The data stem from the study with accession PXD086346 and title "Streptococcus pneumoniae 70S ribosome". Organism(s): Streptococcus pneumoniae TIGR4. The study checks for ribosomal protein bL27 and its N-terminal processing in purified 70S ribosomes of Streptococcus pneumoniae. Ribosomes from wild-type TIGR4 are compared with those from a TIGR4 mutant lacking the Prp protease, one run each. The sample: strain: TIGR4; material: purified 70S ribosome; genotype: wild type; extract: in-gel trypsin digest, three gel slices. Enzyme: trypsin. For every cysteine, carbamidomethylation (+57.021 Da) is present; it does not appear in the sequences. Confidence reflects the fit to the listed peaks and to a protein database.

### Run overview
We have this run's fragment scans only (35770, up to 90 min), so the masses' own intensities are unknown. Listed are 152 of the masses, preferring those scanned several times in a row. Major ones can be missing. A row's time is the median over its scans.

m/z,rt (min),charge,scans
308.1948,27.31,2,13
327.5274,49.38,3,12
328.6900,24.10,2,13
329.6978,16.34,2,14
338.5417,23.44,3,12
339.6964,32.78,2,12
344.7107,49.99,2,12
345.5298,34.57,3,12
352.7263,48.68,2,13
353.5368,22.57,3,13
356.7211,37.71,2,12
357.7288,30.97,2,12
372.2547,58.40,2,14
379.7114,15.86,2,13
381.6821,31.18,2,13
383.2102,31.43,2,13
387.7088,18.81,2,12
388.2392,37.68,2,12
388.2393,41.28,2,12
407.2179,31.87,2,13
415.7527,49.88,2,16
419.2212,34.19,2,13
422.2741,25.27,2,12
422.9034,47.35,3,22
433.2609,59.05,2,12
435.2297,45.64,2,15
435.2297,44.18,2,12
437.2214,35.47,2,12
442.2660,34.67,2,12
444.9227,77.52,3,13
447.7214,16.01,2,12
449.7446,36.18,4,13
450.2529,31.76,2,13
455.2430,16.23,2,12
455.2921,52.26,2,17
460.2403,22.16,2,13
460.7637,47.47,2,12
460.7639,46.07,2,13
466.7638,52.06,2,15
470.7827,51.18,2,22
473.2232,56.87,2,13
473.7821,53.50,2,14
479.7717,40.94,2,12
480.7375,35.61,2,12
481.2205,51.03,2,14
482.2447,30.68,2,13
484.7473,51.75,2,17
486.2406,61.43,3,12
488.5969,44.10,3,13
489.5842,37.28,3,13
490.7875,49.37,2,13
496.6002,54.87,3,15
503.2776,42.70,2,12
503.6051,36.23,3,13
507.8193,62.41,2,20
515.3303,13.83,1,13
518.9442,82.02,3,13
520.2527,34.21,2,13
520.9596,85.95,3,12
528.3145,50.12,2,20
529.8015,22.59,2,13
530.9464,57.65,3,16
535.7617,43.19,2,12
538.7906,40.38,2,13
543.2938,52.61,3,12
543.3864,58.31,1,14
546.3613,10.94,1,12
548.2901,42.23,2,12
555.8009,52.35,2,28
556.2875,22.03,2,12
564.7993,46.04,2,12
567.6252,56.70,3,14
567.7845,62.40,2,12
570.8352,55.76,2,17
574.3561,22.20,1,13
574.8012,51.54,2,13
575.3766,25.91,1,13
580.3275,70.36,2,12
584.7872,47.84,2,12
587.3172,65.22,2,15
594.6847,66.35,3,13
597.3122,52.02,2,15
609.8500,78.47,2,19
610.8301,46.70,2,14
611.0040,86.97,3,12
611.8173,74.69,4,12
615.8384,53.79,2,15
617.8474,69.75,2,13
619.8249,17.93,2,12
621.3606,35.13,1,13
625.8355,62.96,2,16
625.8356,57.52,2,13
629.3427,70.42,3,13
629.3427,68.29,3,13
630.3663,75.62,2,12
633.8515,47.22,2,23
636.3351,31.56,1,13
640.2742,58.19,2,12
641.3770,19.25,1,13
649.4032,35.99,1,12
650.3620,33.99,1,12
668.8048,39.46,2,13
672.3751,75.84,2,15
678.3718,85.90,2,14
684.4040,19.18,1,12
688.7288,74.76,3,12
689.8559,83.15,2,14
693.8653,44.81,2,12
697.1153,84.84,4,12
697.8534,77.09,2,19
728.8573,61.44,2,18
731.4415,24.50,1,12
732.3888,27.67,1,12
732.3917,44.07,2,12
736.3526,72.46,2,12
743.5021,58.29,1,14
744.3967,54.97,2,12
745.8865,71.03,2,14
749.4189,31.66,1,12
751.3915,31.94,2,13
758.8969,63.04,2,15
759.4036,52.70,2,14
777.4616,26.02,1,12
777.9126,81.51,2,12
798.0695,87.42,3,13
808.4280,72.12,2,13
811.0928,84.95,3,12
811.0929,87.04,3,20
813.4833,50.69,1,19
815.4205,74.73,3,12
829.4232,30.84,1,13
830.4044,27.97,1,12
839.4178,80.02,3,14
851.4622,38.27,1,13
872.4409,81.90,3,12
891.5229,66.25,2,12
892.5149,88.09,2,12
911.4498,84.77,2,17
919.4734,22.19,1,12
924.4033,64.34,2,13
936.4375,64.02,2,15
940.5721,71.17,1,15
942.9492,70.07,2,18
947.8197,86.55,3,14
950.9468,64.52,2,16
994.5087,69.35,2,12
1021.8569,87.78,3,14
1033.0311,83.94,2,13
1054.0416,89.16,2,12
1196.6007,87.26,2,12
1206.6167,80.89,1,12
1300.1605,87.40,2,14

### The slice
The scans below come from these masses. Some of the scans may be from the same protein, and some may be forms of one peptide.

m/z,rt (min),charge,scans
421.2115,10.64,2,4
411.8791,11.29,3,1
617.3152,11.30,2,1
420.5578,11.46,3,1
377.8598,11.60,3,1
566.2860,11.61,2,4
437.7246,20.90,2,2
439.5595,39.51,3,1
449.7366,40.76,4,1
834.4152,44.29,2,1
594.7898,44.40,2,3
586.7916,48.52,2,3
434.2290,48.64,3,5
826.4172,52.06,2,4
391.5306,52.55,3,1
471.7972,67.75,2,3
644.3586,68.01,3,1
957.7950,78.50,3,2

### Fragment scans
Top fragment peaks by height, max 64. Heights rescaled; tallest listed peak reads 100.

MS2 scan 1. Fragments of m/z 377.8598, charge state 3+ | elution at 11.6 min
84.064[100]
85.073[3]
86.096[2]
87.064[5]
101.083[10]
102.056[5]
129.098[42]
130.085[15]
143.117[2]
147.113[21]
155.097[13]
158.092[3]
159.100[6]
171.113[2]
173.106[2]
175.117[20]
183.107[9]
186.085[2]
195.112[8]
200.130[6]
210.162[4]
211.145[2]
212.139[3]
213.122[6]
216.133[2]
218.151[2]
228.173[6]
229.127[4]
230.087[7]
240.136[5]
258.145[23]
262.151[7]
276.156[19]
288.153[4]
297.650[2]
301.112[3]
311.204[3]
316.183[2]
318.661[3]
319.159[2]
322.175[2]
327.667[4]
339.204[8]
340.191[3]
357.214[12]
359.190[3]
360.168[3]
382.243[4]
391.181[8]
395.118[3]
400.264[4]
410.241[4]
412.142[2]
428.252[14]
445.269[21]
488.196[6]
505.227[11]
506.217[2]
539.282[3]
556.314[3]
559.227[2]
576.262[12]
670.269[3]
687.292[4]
Interpreted peaks: 147.113 (y1), 276.156 (y2), 391.181 (y3), 505.227 (y4), 576.262 (y5), 228.173 (b2), 357.214 (b3), 428.252 (b4), 556.314 (b5), 130.085 (y1-NH3), 258.145 (y2-H2O), 488.196 (y4-NH3), 687.292 (y6-NH3), 210.162 (b2-H2O), 211.145 (b2-NH3), 339.204 (b3-H2O), 340.191 (b3-NH3), 410.241 (b4-H2O), 539.282 (b5-NH3), 102.056 (imm(E))
Proposed peptide: KVEAQANDEK 0.99
From: Small ribosomal subunit protein uS19 (rpsS, P0A4B5)

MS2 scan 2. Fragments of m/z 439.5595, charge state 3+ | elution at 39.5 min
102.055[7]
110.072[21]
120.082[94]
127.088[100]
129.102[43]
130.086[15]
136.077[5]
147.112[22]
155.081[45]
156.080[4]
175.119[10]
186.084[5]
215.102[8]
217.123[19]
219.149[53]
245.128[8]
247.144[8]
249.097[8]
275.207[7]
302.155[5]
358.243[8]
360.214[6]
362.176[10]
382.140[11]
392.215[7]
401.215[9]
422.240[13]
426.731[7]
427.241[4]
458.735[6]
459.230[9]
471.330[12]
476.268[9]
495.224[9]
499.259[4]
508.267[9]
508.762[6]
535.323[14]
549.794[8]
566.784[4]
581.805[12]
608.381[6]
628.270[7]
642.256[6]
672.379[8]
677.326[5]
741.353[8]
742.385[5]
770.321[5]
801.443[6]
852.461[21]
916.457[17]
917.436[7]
Interpreted peaks: 147.112 (y1), 275.207 (y2), 422.240 (y3), 535.323 (y4), 672.379 (y5), 801.443 (y6), 916.457 (y7), 458.735 (y7²⁺), 508.267 (y8²⁺), 581.805 (y9²⁺), 155.081 (b2), 302.155 (b3), 401.215 (b4), 129.102 (y1-H2O), 130.086 (y1-NH3), 358.243 (y3-CH4SO), 471.330 (y4-CH4SO), 392.215 (y6-H2O²⁺), 852.461 (y7-CH4SO), 426.731 (y7-CH4SO²⁺), 476.268 (y8-CH4SO²⁺), 499.259 (y8-H2O²⁺), 127.088 (a2), 215.102 (internal VD), 219.149 (internal FV-CO), 245.128 (internal PF), 247.144 (internal FV), 495.224 (internal DEHL), 102.055 (imm(E)), 110.072 (imm(H)), 120.082 (imm(F))
Proposed peptide: GPFVDEHLM(ox)KK 0.99
From: Small ribosomal subunit protein uS19 (rpsS, P0A4B5)

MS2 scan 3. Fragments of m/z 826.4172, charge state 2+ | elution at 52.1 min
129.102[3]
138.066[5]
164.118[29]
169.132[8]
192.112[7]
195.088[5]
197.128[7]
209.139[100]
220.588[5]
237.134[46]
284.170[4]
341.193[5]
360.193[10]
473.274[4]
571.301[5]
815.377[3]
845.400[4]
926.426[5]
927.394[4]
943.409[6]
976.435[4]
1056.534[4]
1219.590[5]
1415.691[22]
Interpreted peaks: 284.170 (y2), 341.193 (y3), 571.301 (y5), 815.377 (y7), 1056.534 (y9), 1219.590 (y10), 1415.691 (y12), 237.134 (b2), 129.102 (y1-H2O), 209.139 (a2), 169.132 (internal VP-CO), 195.088 (internal GH), 197.128 (internal VP), 360.193 (internal PVY), 473.274 (internal PVYI)
Proposed peptide: HVPVYIQEDMVGHK 0.99
From: Small ribosomal subunit protein uS19 (rpsS, P0A4B5)

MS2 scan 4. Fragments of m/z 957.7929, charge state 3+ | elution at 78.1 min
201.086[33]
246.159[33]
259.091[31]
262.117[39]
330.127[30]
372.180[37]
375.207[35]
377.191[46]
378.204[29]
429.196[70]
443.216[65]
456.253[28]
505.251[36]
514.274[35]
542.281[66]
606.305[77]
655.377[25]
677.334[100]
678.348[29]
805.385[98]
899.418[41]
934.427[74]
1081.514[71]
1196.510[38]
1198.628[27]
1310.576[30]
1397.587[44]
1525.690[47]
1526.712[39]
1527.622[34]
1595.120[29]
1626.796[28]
Interpreted peaks: nothing assigned
Proposed peptide: no reliable match
Part of the spectrum fits: VAEEIIFNVQTTGASNDFEQATQMAR, 3+, precursor 957.46. Ions: 429.196 (b4), 505.251 (y4), 542.281 (b5), 606.305 (y5), 1081.514 (y9), 1310.576 (y11)

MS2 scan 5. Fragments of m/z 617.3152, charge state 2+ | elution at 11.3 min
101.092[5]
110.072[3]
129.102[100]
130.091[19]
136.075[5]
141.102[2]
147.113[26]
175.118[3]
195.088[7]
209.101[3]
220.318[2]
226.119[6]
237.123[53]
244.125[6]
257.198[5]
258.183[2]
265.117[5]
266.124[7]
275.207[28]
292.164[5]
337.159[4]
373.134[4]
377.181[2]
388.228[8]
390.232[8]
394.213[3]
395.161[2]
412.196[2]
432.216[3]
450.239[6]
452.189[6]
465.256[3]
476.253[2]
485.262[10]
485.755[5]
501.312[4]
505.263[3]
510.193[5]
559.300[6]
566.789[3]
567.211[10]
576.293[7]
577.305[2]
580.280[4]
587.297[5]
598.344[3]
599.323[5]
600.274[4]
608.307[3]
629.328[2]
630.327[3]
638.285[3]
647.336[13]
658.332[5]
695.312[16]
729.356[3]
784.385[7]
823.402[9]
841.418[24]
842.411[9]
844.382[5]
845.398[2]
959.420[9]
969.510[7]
Interpreted peaks: 147.113 (y1), 275.207 (y2), 390.232 (y3), 505.263 (y4), 576.293 (y5), 647.336 (y6), 784.385 (y7), 841.418 (y8), 969.510 (y9), 485.262 (y9²⁺), 566.789 (y10²⁺), 265.117 (b2), 450.239 (b4), 587.297 (b5), 658.332 (b6), 729.356 (b7), 844.382 (b8), 959.420 (b9), 129.102 (y1-H2O), 257.198 (y2-H2O), 258.183 (y2-NH3), 629.328 (y6-H2O), 823.402 (y8-H2O), 476.253 (y9-H2O²⁺), 432.216 (b4-H2O), 237.123 (a2), 559.300 (a5), 608.307 (prec-H2O²⁺), 195.088 (internal GH), 209.101 (internal HA), 266.124 (internal GHA), 292.164 (internal YK), 337.159 (internal GHAA), 373.134 (internal AADD), 110.072 (imm(H)), 136.075 (imm(Y))
Proposed peptide: TYKGHAADDKK 0.99
From: Small ribosomal subunit protein uS19 (rpsS, P0A4B5)

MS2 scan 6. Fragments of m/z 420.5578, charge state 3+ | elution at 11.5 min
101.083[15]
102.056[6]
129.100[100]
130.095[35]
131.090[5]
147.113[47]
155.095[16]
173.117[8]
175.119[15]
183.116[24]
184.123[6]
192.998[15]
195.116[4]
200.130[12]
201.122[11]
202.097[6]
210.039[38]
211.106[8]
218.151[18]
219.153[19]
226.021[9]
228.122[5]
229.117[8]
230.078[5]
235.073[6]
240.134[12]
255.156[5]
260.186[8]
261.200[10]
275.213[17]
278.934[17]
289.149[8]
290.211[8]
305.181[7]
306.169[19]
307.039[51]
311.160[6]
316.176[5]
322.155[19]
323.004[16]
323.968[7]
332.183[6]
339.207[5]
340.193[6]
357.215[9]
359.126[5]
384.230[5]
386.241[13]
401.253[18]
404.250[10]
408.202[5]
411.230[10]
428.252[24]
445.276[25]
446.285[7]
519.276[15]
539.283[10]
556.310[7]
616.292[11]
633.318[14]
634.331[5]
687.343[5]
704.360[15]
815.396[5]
Relative to scan 1, this peptide measures about 128.09 Da heavier. The peaks in common include scan 1's b3, b4, b5 and y1. Moved by the same mass: that scan's y2 to 404.250 (y3 here), y3 to 519.276 (y4 here), y4 to 633.318 (y5 here), y5 to 704.360 (y6 here).
Interpreted peaks: 147.113 (y1), 275.213 (y2), 404.250 (y3), 519.276 (y4), 633.318 (y5), 704.360 (y6), 357.215 (b3), 428.252 (b4), 556.310 (b5), 386.241 (y3-H2O), 616.292 (y5-NH3), 687.343 (y6-NH3), 815.396 (y7-NH3), 408.202 (y7-NH3²⁺), 339.207 (b3-H2O), 340.193 (b3-NH3), 411.230 (b4-NH3), 539.283 (b5-NH3), 102.056 (imm(E))
Proposed peptide: KVEAQANDEKK 0.99
From: Small ribosomal subunit protein uS19 (rpsS, P0A4B5)

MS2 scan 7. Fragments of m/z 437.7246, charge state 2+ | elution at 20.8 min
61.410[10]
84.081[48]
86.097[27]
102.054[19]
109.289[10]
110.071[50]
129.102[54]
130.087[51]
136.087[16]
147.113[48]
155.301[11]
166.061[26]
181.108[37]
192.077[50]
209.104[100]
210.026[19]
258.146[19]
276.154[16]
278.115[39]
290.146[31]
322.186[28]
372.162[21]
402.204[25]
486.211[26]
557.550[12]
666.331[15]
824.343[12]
Interpreted peaks: 147.113 (y1), 276.154 (y2), 402.204 (y6²⁺), 209.104 (b2), 372.162 (b3), 486.211 (b4), 129.102 (y1-H2O), 130.087 (y1-NH3), 258.146 (y2-H2O), 181.108 (a2), 278.115 (internal YN), 84.081 (imm(K-NH3)), 86.097 (imm(L/I)), 102.054 (imm(E)), 110.071 (imm(H))
Proposed peptide: AHYNLEK 0.99
From: Ribosomal silencing factor RsfS (rsfS, Q97P97)

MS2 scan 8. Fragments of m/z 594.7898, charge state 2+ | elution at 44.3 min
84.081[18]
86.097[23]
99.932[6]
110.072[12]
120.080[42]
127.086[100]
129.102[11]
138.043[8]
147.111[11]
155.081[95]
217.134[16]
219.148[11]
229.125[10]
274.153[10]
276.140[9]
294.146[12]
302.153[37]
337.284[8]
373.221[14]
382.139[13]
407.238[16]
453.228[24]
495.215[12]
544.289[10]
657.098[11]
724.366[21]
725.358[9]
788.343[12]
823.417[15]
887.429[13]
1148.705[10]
Relative to scan 2, the neutral mass is about 128.09 Da lighter. Recurring here: scan 2's b2, b3 and y1. Shifted by that mass: scan 2's y3 to 294.146 (y2 here), y4 to 407.238 (y3 here), y5 to 544.289 (y4 here).
Interpreted peaks: 147.111 (y1), 294.146 (y2), 407.238 (y3), 544.289 (y4), 887.429 (y7), 155.081 (b2), 302.153 (b3), 129.102 (y1-H2O), 276.140 (y2-H2O), 724.366 (y6-CH4SO), 127.086 (a2), 274.153 (a3), 382.139 (internal DEH), 84.081 (imm(K-NH3)), 86.097 (imm(L/I)), 110.072 (imm(H)), 120.080 (imm(F))
Proposed peptide: GPFVDEHLM(ox)K 0.99
From: Small ribosomal subunit protein uS19 (rpsS, P0A4B5)

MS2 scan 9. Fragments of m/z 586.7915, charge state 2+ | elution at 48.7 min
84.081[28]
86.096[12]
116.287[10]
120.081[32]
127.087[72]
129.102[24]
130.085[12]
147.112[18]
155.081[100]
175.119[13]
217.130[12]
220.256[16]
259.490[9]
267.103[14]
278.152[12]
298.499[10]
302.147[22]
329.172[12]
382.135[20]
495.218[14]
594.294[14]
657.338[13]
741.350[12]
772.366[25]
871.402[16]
Against scan 8, the neutral mass is about 16.00 Da lighter. Shared peaks include scan 8's b2, b3 and y1. Moved by the same mass: that scan's y2 to 278.152.
Interpreted peaks: 147.112 (y1), 278.152 (y2), 657.338 (y5), 329.172 (y5²⁺), 772.366 (y6), 155.081 (b2), 302.147 (b3), 129.102 (y1-H2O), 130.085 (y1-NH3), 127.087 (a2), 382.135 (internal DEH), 495.218 (internal DEHL), 84.081 (imm(K-NH3)), 86.096 (imm(L/I)), 120.081 (imm(F))
Proposed peptide: GPFVDEHLMK 0.99
From: Small ribosomal subunit protein uS19 (rpsS, P0A4B5)

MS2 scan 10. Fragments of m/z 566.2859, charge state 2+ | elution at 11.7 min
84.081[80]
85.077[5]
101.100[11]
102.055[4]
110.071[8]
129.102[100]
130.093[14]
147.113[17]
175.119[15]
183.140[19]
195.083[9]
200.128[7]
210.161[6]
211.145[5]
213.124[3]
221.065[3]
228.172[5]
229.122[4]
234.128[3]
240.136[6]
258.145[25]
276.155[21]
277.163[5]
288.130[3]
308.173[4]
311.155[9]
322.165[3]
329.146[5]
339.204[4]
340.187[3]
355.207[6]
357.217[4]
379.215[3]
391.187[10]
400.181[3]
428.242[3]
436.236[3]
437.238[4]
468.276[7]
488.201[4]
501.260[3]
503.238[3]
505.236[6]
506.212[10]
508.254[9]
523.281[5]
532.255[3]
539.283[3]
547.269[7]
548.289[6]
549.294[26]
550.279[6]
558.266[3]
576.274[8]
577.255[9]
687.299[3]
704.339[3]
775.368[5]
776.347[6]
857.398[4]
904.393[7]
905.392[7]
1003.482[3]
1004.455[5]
The same neutral mass as scan 1, in a different charge state and at about the same time. The peaks in common include that scan's b2, b3, b4, y1, y2, y3, y4 and y5.
Interpreted peaks: 147.113 (y1), 276.155 (y2), 391.187 (y3), 505.236 (y4), 576.274 (y5), 704.339 (y6), 775.368 (y7), 904.393 (y8), 1003.482 (y9), 228.172 (b2), 357.217 (b3), 428.242 (b4), 129.102 (y1-H2O), 258.145 (y2-H2O), 488.201 (y4-NH3), 558.266 (y5-H2O), 687.299 (y6-NH3), 210.161 (b2-H2O), 211.145 (b2-NH3), 339.204 (b3-H2O), 340.187 (b3-NH3), 539.283 (b5-NH3), 329.146 (internal EAQ), 84.081 (imm(K-NH3)), 102.055 (imm(E)), 905.392 (y8 isotope)
Proposed peptide: KVEAQANDEK 0.99
From: Small ribosomal subunit protein uS19 (rpsS, P0A4B5)

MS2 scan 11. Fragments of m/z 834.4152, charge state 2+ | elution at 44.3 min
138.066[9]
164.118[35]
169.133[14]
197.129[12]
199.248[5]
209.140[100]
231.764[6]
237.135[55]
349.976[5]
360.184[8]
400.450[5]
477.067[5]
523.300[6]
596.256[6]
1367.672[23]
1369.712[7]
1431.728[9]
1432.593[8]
Interpreted peaks: 237.135 (b2), 523.300 (y5-CH4SO), 209.140 (a2), 169.133 (internal VP-CO), 197.129 (internal VP)
Proposed peptide: HVPVYIQEDM(ox)VGHK 0.60
From: Small ribosomal subunit protein uS19 (rpsS, P0A4B5), if the peptide is right

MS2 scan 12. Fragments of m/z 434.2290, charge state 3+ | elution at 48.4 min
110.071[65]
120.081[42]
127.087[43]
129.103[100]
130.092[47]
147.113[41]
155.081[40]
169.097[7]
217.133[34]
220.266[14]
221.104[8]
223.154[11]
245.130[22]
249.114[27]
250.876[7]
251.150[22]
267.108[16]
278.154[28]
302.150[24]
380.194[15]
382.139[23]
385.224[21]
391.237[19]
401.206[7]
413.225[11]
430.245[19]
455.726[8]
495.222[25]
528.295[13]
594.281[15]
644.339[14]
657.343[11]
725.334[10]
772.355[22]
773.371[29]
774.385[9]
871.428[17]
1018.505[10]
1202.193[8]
Relative to scan 9, the neutral mass is about 128.10 Da heavier. Recurring here: scan 9's y1, y2, y5 and y6. Shifted by that mass: scan 9's b3 to 430.245 (b4 here).
Interpreted peaks: 147.113 (y1), 278.154 (y2), 391.237 (y3), 528.295 (y4), 657.343 (y5), 772.355 (y6), 871.428 (y7), 1018.505 (y8), 430.245 (b4), 644.339 (b6), 773.371 (b7), 455.726 (b8²⁺), 129.103 (y1-H2O), 169.097 (b2-NH3), 413.225 (b4-NH3), 302.150 (internal GPF), 380.194 (internal EHL), 495.222 (internal DEHL), 110.071 (imm(H)), 120.081 (imm(F))
Proposed peptide: KGPFVDEHLMK 0.99
From: Small ribosomal subunit protein uS19 (rpsS, P0A4B5)

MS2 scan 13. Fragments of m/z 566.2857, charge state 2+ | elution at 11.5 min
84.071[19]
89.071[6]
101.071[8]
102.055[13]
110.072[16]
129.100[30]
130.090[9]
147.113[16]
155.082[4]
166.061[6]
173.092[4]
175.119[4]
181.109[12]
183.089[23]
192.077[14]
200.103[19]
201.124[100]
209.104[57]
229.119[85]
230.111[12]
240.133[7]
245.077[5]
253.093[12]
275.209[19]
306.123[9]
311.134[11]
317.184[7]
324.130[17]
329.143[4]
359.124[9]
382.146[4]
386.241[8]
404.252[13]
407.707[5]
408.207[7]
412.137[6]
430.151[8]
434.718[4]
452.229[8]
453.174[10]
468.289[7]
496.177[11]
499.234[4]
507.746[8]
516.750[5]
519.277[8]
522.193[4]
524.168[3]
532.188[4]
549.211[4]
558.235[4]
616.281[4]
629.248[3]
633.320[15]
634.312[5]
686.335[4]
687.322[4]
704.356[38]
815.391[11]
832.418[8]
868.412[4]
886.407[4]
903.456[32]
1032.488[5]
Against scan 6, this peptide measures about 128.09 Da lighter. The peaks in common include that scan's y1, y2, y3, y4, y5 and y6. Moved by the same mass: that scan's b3 to 229.119 (b2 here).
Interpreted peaks: 147.113 (y1), 275.209 (y2), 404.252 (y3), 519.277 (y4), 633.320 (y5), 704.356 (y6), 832.418 (y7), 903.456 (y8), 452.229 (y8²⁺), 1032.488 (y9), 516.750 (y9²⁺), 229.119 (b2), 386.241 (y3-H2O), 687.322 (y6-NH3), 815.391 (y7-NH3), 407.707 (y7-H2O²⁺), 507.746 (y9-H2O²⁺), 201.124 (a2), 200.103 (internal AQ), 245.077 (internal DE), 311.134 (internal EAQ-H2O), 329.143 (internal EAQ), 101.071 (imm(Q)), 102.055 (imm(E))
Proposed peptide: VEAQANDEKK 0.99
From: Small ribosomal subunit protein uS19 (rpsS, P0A4B5)

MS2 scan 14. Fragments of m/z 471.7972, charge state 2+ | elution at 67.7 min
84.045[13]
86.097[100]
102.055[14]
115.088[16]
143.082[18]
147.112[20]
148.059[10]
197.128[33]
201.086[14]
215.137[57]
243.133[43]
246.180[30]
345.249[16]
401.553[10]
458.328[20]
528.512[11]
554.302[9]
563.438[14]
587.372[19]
Interpreted peaks: 147.112 (y1), 246.180 (y2), 345.249 (y3), 458.328 (y4), 587.372 (y5), 243.133 (b2), 102.055 (a1), 215.137 (a2), 84.045 (imm(E-H2O)), 86.097 (imm(L/I))
Proposed peptide: ELLELVVK 0.99
From: Ribosomal silencing factor RsfS (rsfS, Q97P97)

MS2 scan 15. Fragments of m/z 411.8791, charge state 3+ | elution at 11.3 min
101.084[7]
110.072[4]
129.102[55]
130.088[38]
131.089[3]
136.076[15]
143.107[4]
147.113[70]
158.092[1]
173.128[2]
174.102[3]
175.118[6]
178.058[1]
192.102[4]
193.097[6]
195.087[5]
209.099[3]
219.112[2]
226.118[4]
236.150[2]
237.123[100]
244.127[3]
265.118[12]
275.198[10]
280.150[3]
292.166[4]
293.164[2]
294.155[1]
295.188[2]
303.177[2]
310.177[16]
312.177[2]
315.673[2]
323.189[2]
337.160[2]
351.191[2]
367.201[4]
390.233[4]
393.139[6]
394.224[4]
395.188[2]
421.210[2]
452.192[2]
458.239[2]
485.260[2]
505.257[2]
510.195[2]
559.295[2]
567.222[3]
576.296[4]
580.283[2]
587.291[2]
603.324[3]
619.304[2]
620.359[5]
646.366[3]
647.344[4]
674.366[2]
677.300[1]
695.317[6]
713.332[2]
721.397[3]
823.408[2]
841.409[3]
The same neutral mass as scan 5, in a different charge state and at about the same time. Recurring here: that scan's b5, y1, y3, y4, y5, y6, y8 and y9²⁺.
Interpreted peaks: 147.113 (y1), 390.233 (y3), 505.257 (y4), 576.296 (y5), 647.344 (y6), 841.409 (y8), 421.210 (y8²⁺), 485.260 (y9²⁺), 265.118 (b2), 587.291 (b5), 294.155 (b5²⁺), 129.102 (y1-H2O), 130.088 (y1-NH3), 244.127 (y4-H2O²⁺), 823.408 (y8-H2O), 237.123 (a2), 559.295 (a5), 195.087 (internal GH), 292.166 (internal YK), 337.160 (internal GHAA), 110.072 (imm(H)), 136.076 (imm(Y))
Proposed peptide: TYKGHAADDKK 0.99
From: Small ribosomal subunit protein uS19 (rpsS, P0A4B5)

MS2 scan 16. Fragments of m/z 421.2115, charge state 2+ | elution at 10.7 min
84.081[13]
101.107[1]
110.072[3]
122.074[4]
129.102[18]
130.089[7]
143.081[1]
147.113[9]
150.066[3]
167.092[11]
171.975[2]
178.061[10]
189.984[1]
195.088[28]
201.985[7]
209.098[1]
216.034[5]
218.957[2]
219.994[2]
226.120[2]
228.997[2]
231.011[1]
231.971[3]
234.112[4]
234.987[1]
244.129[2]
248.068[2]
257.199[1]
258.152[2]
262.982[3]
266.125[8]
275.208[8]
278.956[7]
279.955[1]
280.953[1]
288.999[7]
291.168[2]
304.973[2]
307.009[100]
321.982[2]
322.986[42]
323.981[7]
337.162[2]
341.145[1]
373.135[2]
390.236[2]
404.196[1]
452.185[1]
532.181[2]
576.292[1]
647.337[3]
Against scan 15, this peptide measures about 392.21 Da lighter. Recurring here: that scan's y1, y3, y5 and y6. Moved by the same mass: scan 15's b5 to 195.088 (b2 here).
Interpreted peaks: 147.113 (y1), 275.208 (y2), 390.236 (y3), 576.292 (y5), 647.337 (y6), 195.088 (b2), 266.125 (b3), 337.162 (b4), 452.185 (b5), 129.102 (y1-H2O), 257.199 (y2-H2O), 244.129 (y4-H2O²⁺), 167.092 (a2), 373.135 (internal AADD), 84.081 (imm(K-NH3)), 101.107 (imm(K)), 110.072 (imm(H))
Proposed peptide: GHAADDKK 0.99
From: Small ribosomal subunit protein uS19 (rpsS, P0A4B5)

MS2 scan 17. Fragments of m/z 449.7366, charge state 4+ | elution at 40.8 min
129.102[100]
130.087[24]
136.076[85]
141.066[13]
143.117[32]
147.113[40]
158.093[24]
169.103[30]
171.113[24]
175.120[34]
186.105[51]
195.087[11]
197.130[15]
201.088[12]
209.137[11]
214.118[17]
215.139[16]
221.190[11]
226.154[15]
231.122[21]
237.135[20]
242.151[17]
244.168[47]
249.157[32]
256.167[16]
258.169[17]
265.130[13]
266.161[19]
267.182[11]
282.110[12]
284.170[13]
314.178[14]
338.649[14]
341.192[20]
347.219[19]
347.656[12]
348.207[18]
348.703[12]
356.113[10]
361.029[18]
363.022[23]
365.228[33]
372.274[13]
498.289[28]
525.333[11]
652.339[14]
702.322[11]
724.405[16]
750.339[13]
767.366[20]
Interpreted peaks: 147.113 (y1), 284.170 (y2), 341.192 (y3), 702.322 (y6), 266.161 (b2), 365.228 (b3), 724.405 (b6), 129.102 (y1-H2O), 130.087 (y1-NH3), 767.366 (y7-CH4SO), 347.219 (b3-H2O), 348.207 (b3-NH3), 136.076 (imm(Y))
Proposed peptide: KHVPVYIQEDM(ox)VGHK 0.99
From: Small ribosomal subunit protein uS19 (rpsS, P0A4B5)

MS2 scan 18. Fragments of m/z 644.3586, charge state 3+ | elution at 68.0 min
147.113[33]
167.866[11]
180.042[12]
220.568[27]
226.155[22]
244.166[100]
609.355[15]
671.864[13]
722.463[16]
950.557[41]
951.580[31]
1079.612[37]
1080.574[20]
Interpreted peaks: 147.113 (y1), 244.166 (y2), 722.463 (b6), 1079.612 (b9), 226.155 (y2-H2O)
Proposed peptide: RPELLLLDEHTAALDPK 0.90
From: ABC transporter, ATP-binding protein (SP_1071, A0A0H2UQ29)

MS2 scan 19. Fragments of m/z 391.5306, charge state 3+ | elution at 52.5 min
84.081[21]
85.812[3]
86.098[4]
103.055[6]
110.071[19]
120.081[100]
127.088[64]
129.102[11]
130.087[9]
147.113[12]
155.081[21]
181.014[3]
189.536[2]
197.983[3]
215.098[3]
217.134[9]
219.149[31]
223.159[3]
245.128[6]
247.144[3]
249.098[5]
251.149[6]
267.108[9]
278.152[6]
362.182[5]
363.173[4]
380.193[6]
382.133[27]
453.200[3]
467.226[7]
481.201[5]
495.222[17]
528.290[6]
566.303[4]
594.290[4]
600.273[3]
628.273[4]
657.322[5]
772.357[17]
The same neutral mass as scan 9, at another charge, but 4 min later. Shared peaks include scan 9's b2, y1, y2 and y6.
Interpreted peaks: 147.113 (y1), 278.152 (y2), 528.290 (y4), 772.357 (y6), 155.081 (b2), 129.102 (y1-H2O), 130.087 (y1-NH3), 127.088 (a2), 217.134 (internal PF-CO), 219.149 (internal FV-CO), 245.128 (internal PF), 247.144 (internal FV), 249.098 (internal EH-H2O), 251.149 (internal HL), 267.108 (internal EH), 362.182 (internal EHL-H2O), 380.193 (internal EHL), 382.133 (internal DEH), 481.201 (internal VDEH), 84.081 (imm(K-NH3)), 86.098 (imm(L/I)), 110.071 (imm(H)), 120.081 (imm(F))
Proposed peptide: GPFVDEHLMK 0.99
From: Small ribosomal subunit protein uS19 (rpsS, P0A4B5)

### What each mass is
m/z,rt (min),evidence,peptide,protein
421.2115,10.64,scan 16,GHAADDKK,rpsS
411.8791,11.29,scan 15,TYKGHAADDKK,rpsS
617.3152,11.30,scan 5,TYKGHAADDKK,rpsS
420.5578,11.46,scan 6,KVEAQANDEKK,rpsS
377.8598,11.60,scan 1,KVEAQANDEK,rpsS
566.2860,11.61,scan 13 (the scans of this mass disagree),VEAQANDEKK,rpsS
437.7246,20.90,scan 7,AHYNLEK,rsfS
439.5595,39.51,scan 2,GPFVDEHLM(ox)KK,rpsS
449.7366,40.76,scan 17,KHVPVYIQEDM(ox)VGHK,rpsS
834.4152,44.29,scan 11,HVPVYIQEDM(ox)VGHK (uncertain),"rpsS, if the peptide is right"
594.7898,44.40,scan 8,GPFVDEHLM(ox)K,rpsS
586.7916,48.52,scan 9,GPFVDEHLMK,rpsS
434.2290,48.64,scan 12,KGPFVDEHLMK,rpsS
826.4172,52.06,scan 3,HVPVYIQEDMVGHK,rpsS
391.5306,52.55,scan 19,GPFVDEHLMK,rpsS
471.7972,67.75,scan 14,ELLELVVK,rsfS
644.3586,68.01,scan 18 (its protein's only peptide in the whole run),RPELLLLDEHTAALDPK,"ABC transporter, ATP-binding protein (A0A0H2UQ29) (rests on one peptide)"
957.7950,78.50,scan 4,unlabelled,-

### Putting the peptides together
- Scans 1, 2, 3, 5, 6, 8, 9, 10, 12, 13, 15, 16, 17 and 19: 10 peptides of Small ribosomal subunit protein uS19 (rpsS, P0A4B5). These scans cover residues 7-28, 56-70 and 79-89 of its 93 residues. Scan 11 may belong here too.
- Scans 7 and 14: 2 peptides of Ribosomal silencing factor RsfS (rsfS, Q97P97). These scans cover residues 5-12 and 96-102 of its 117 residues.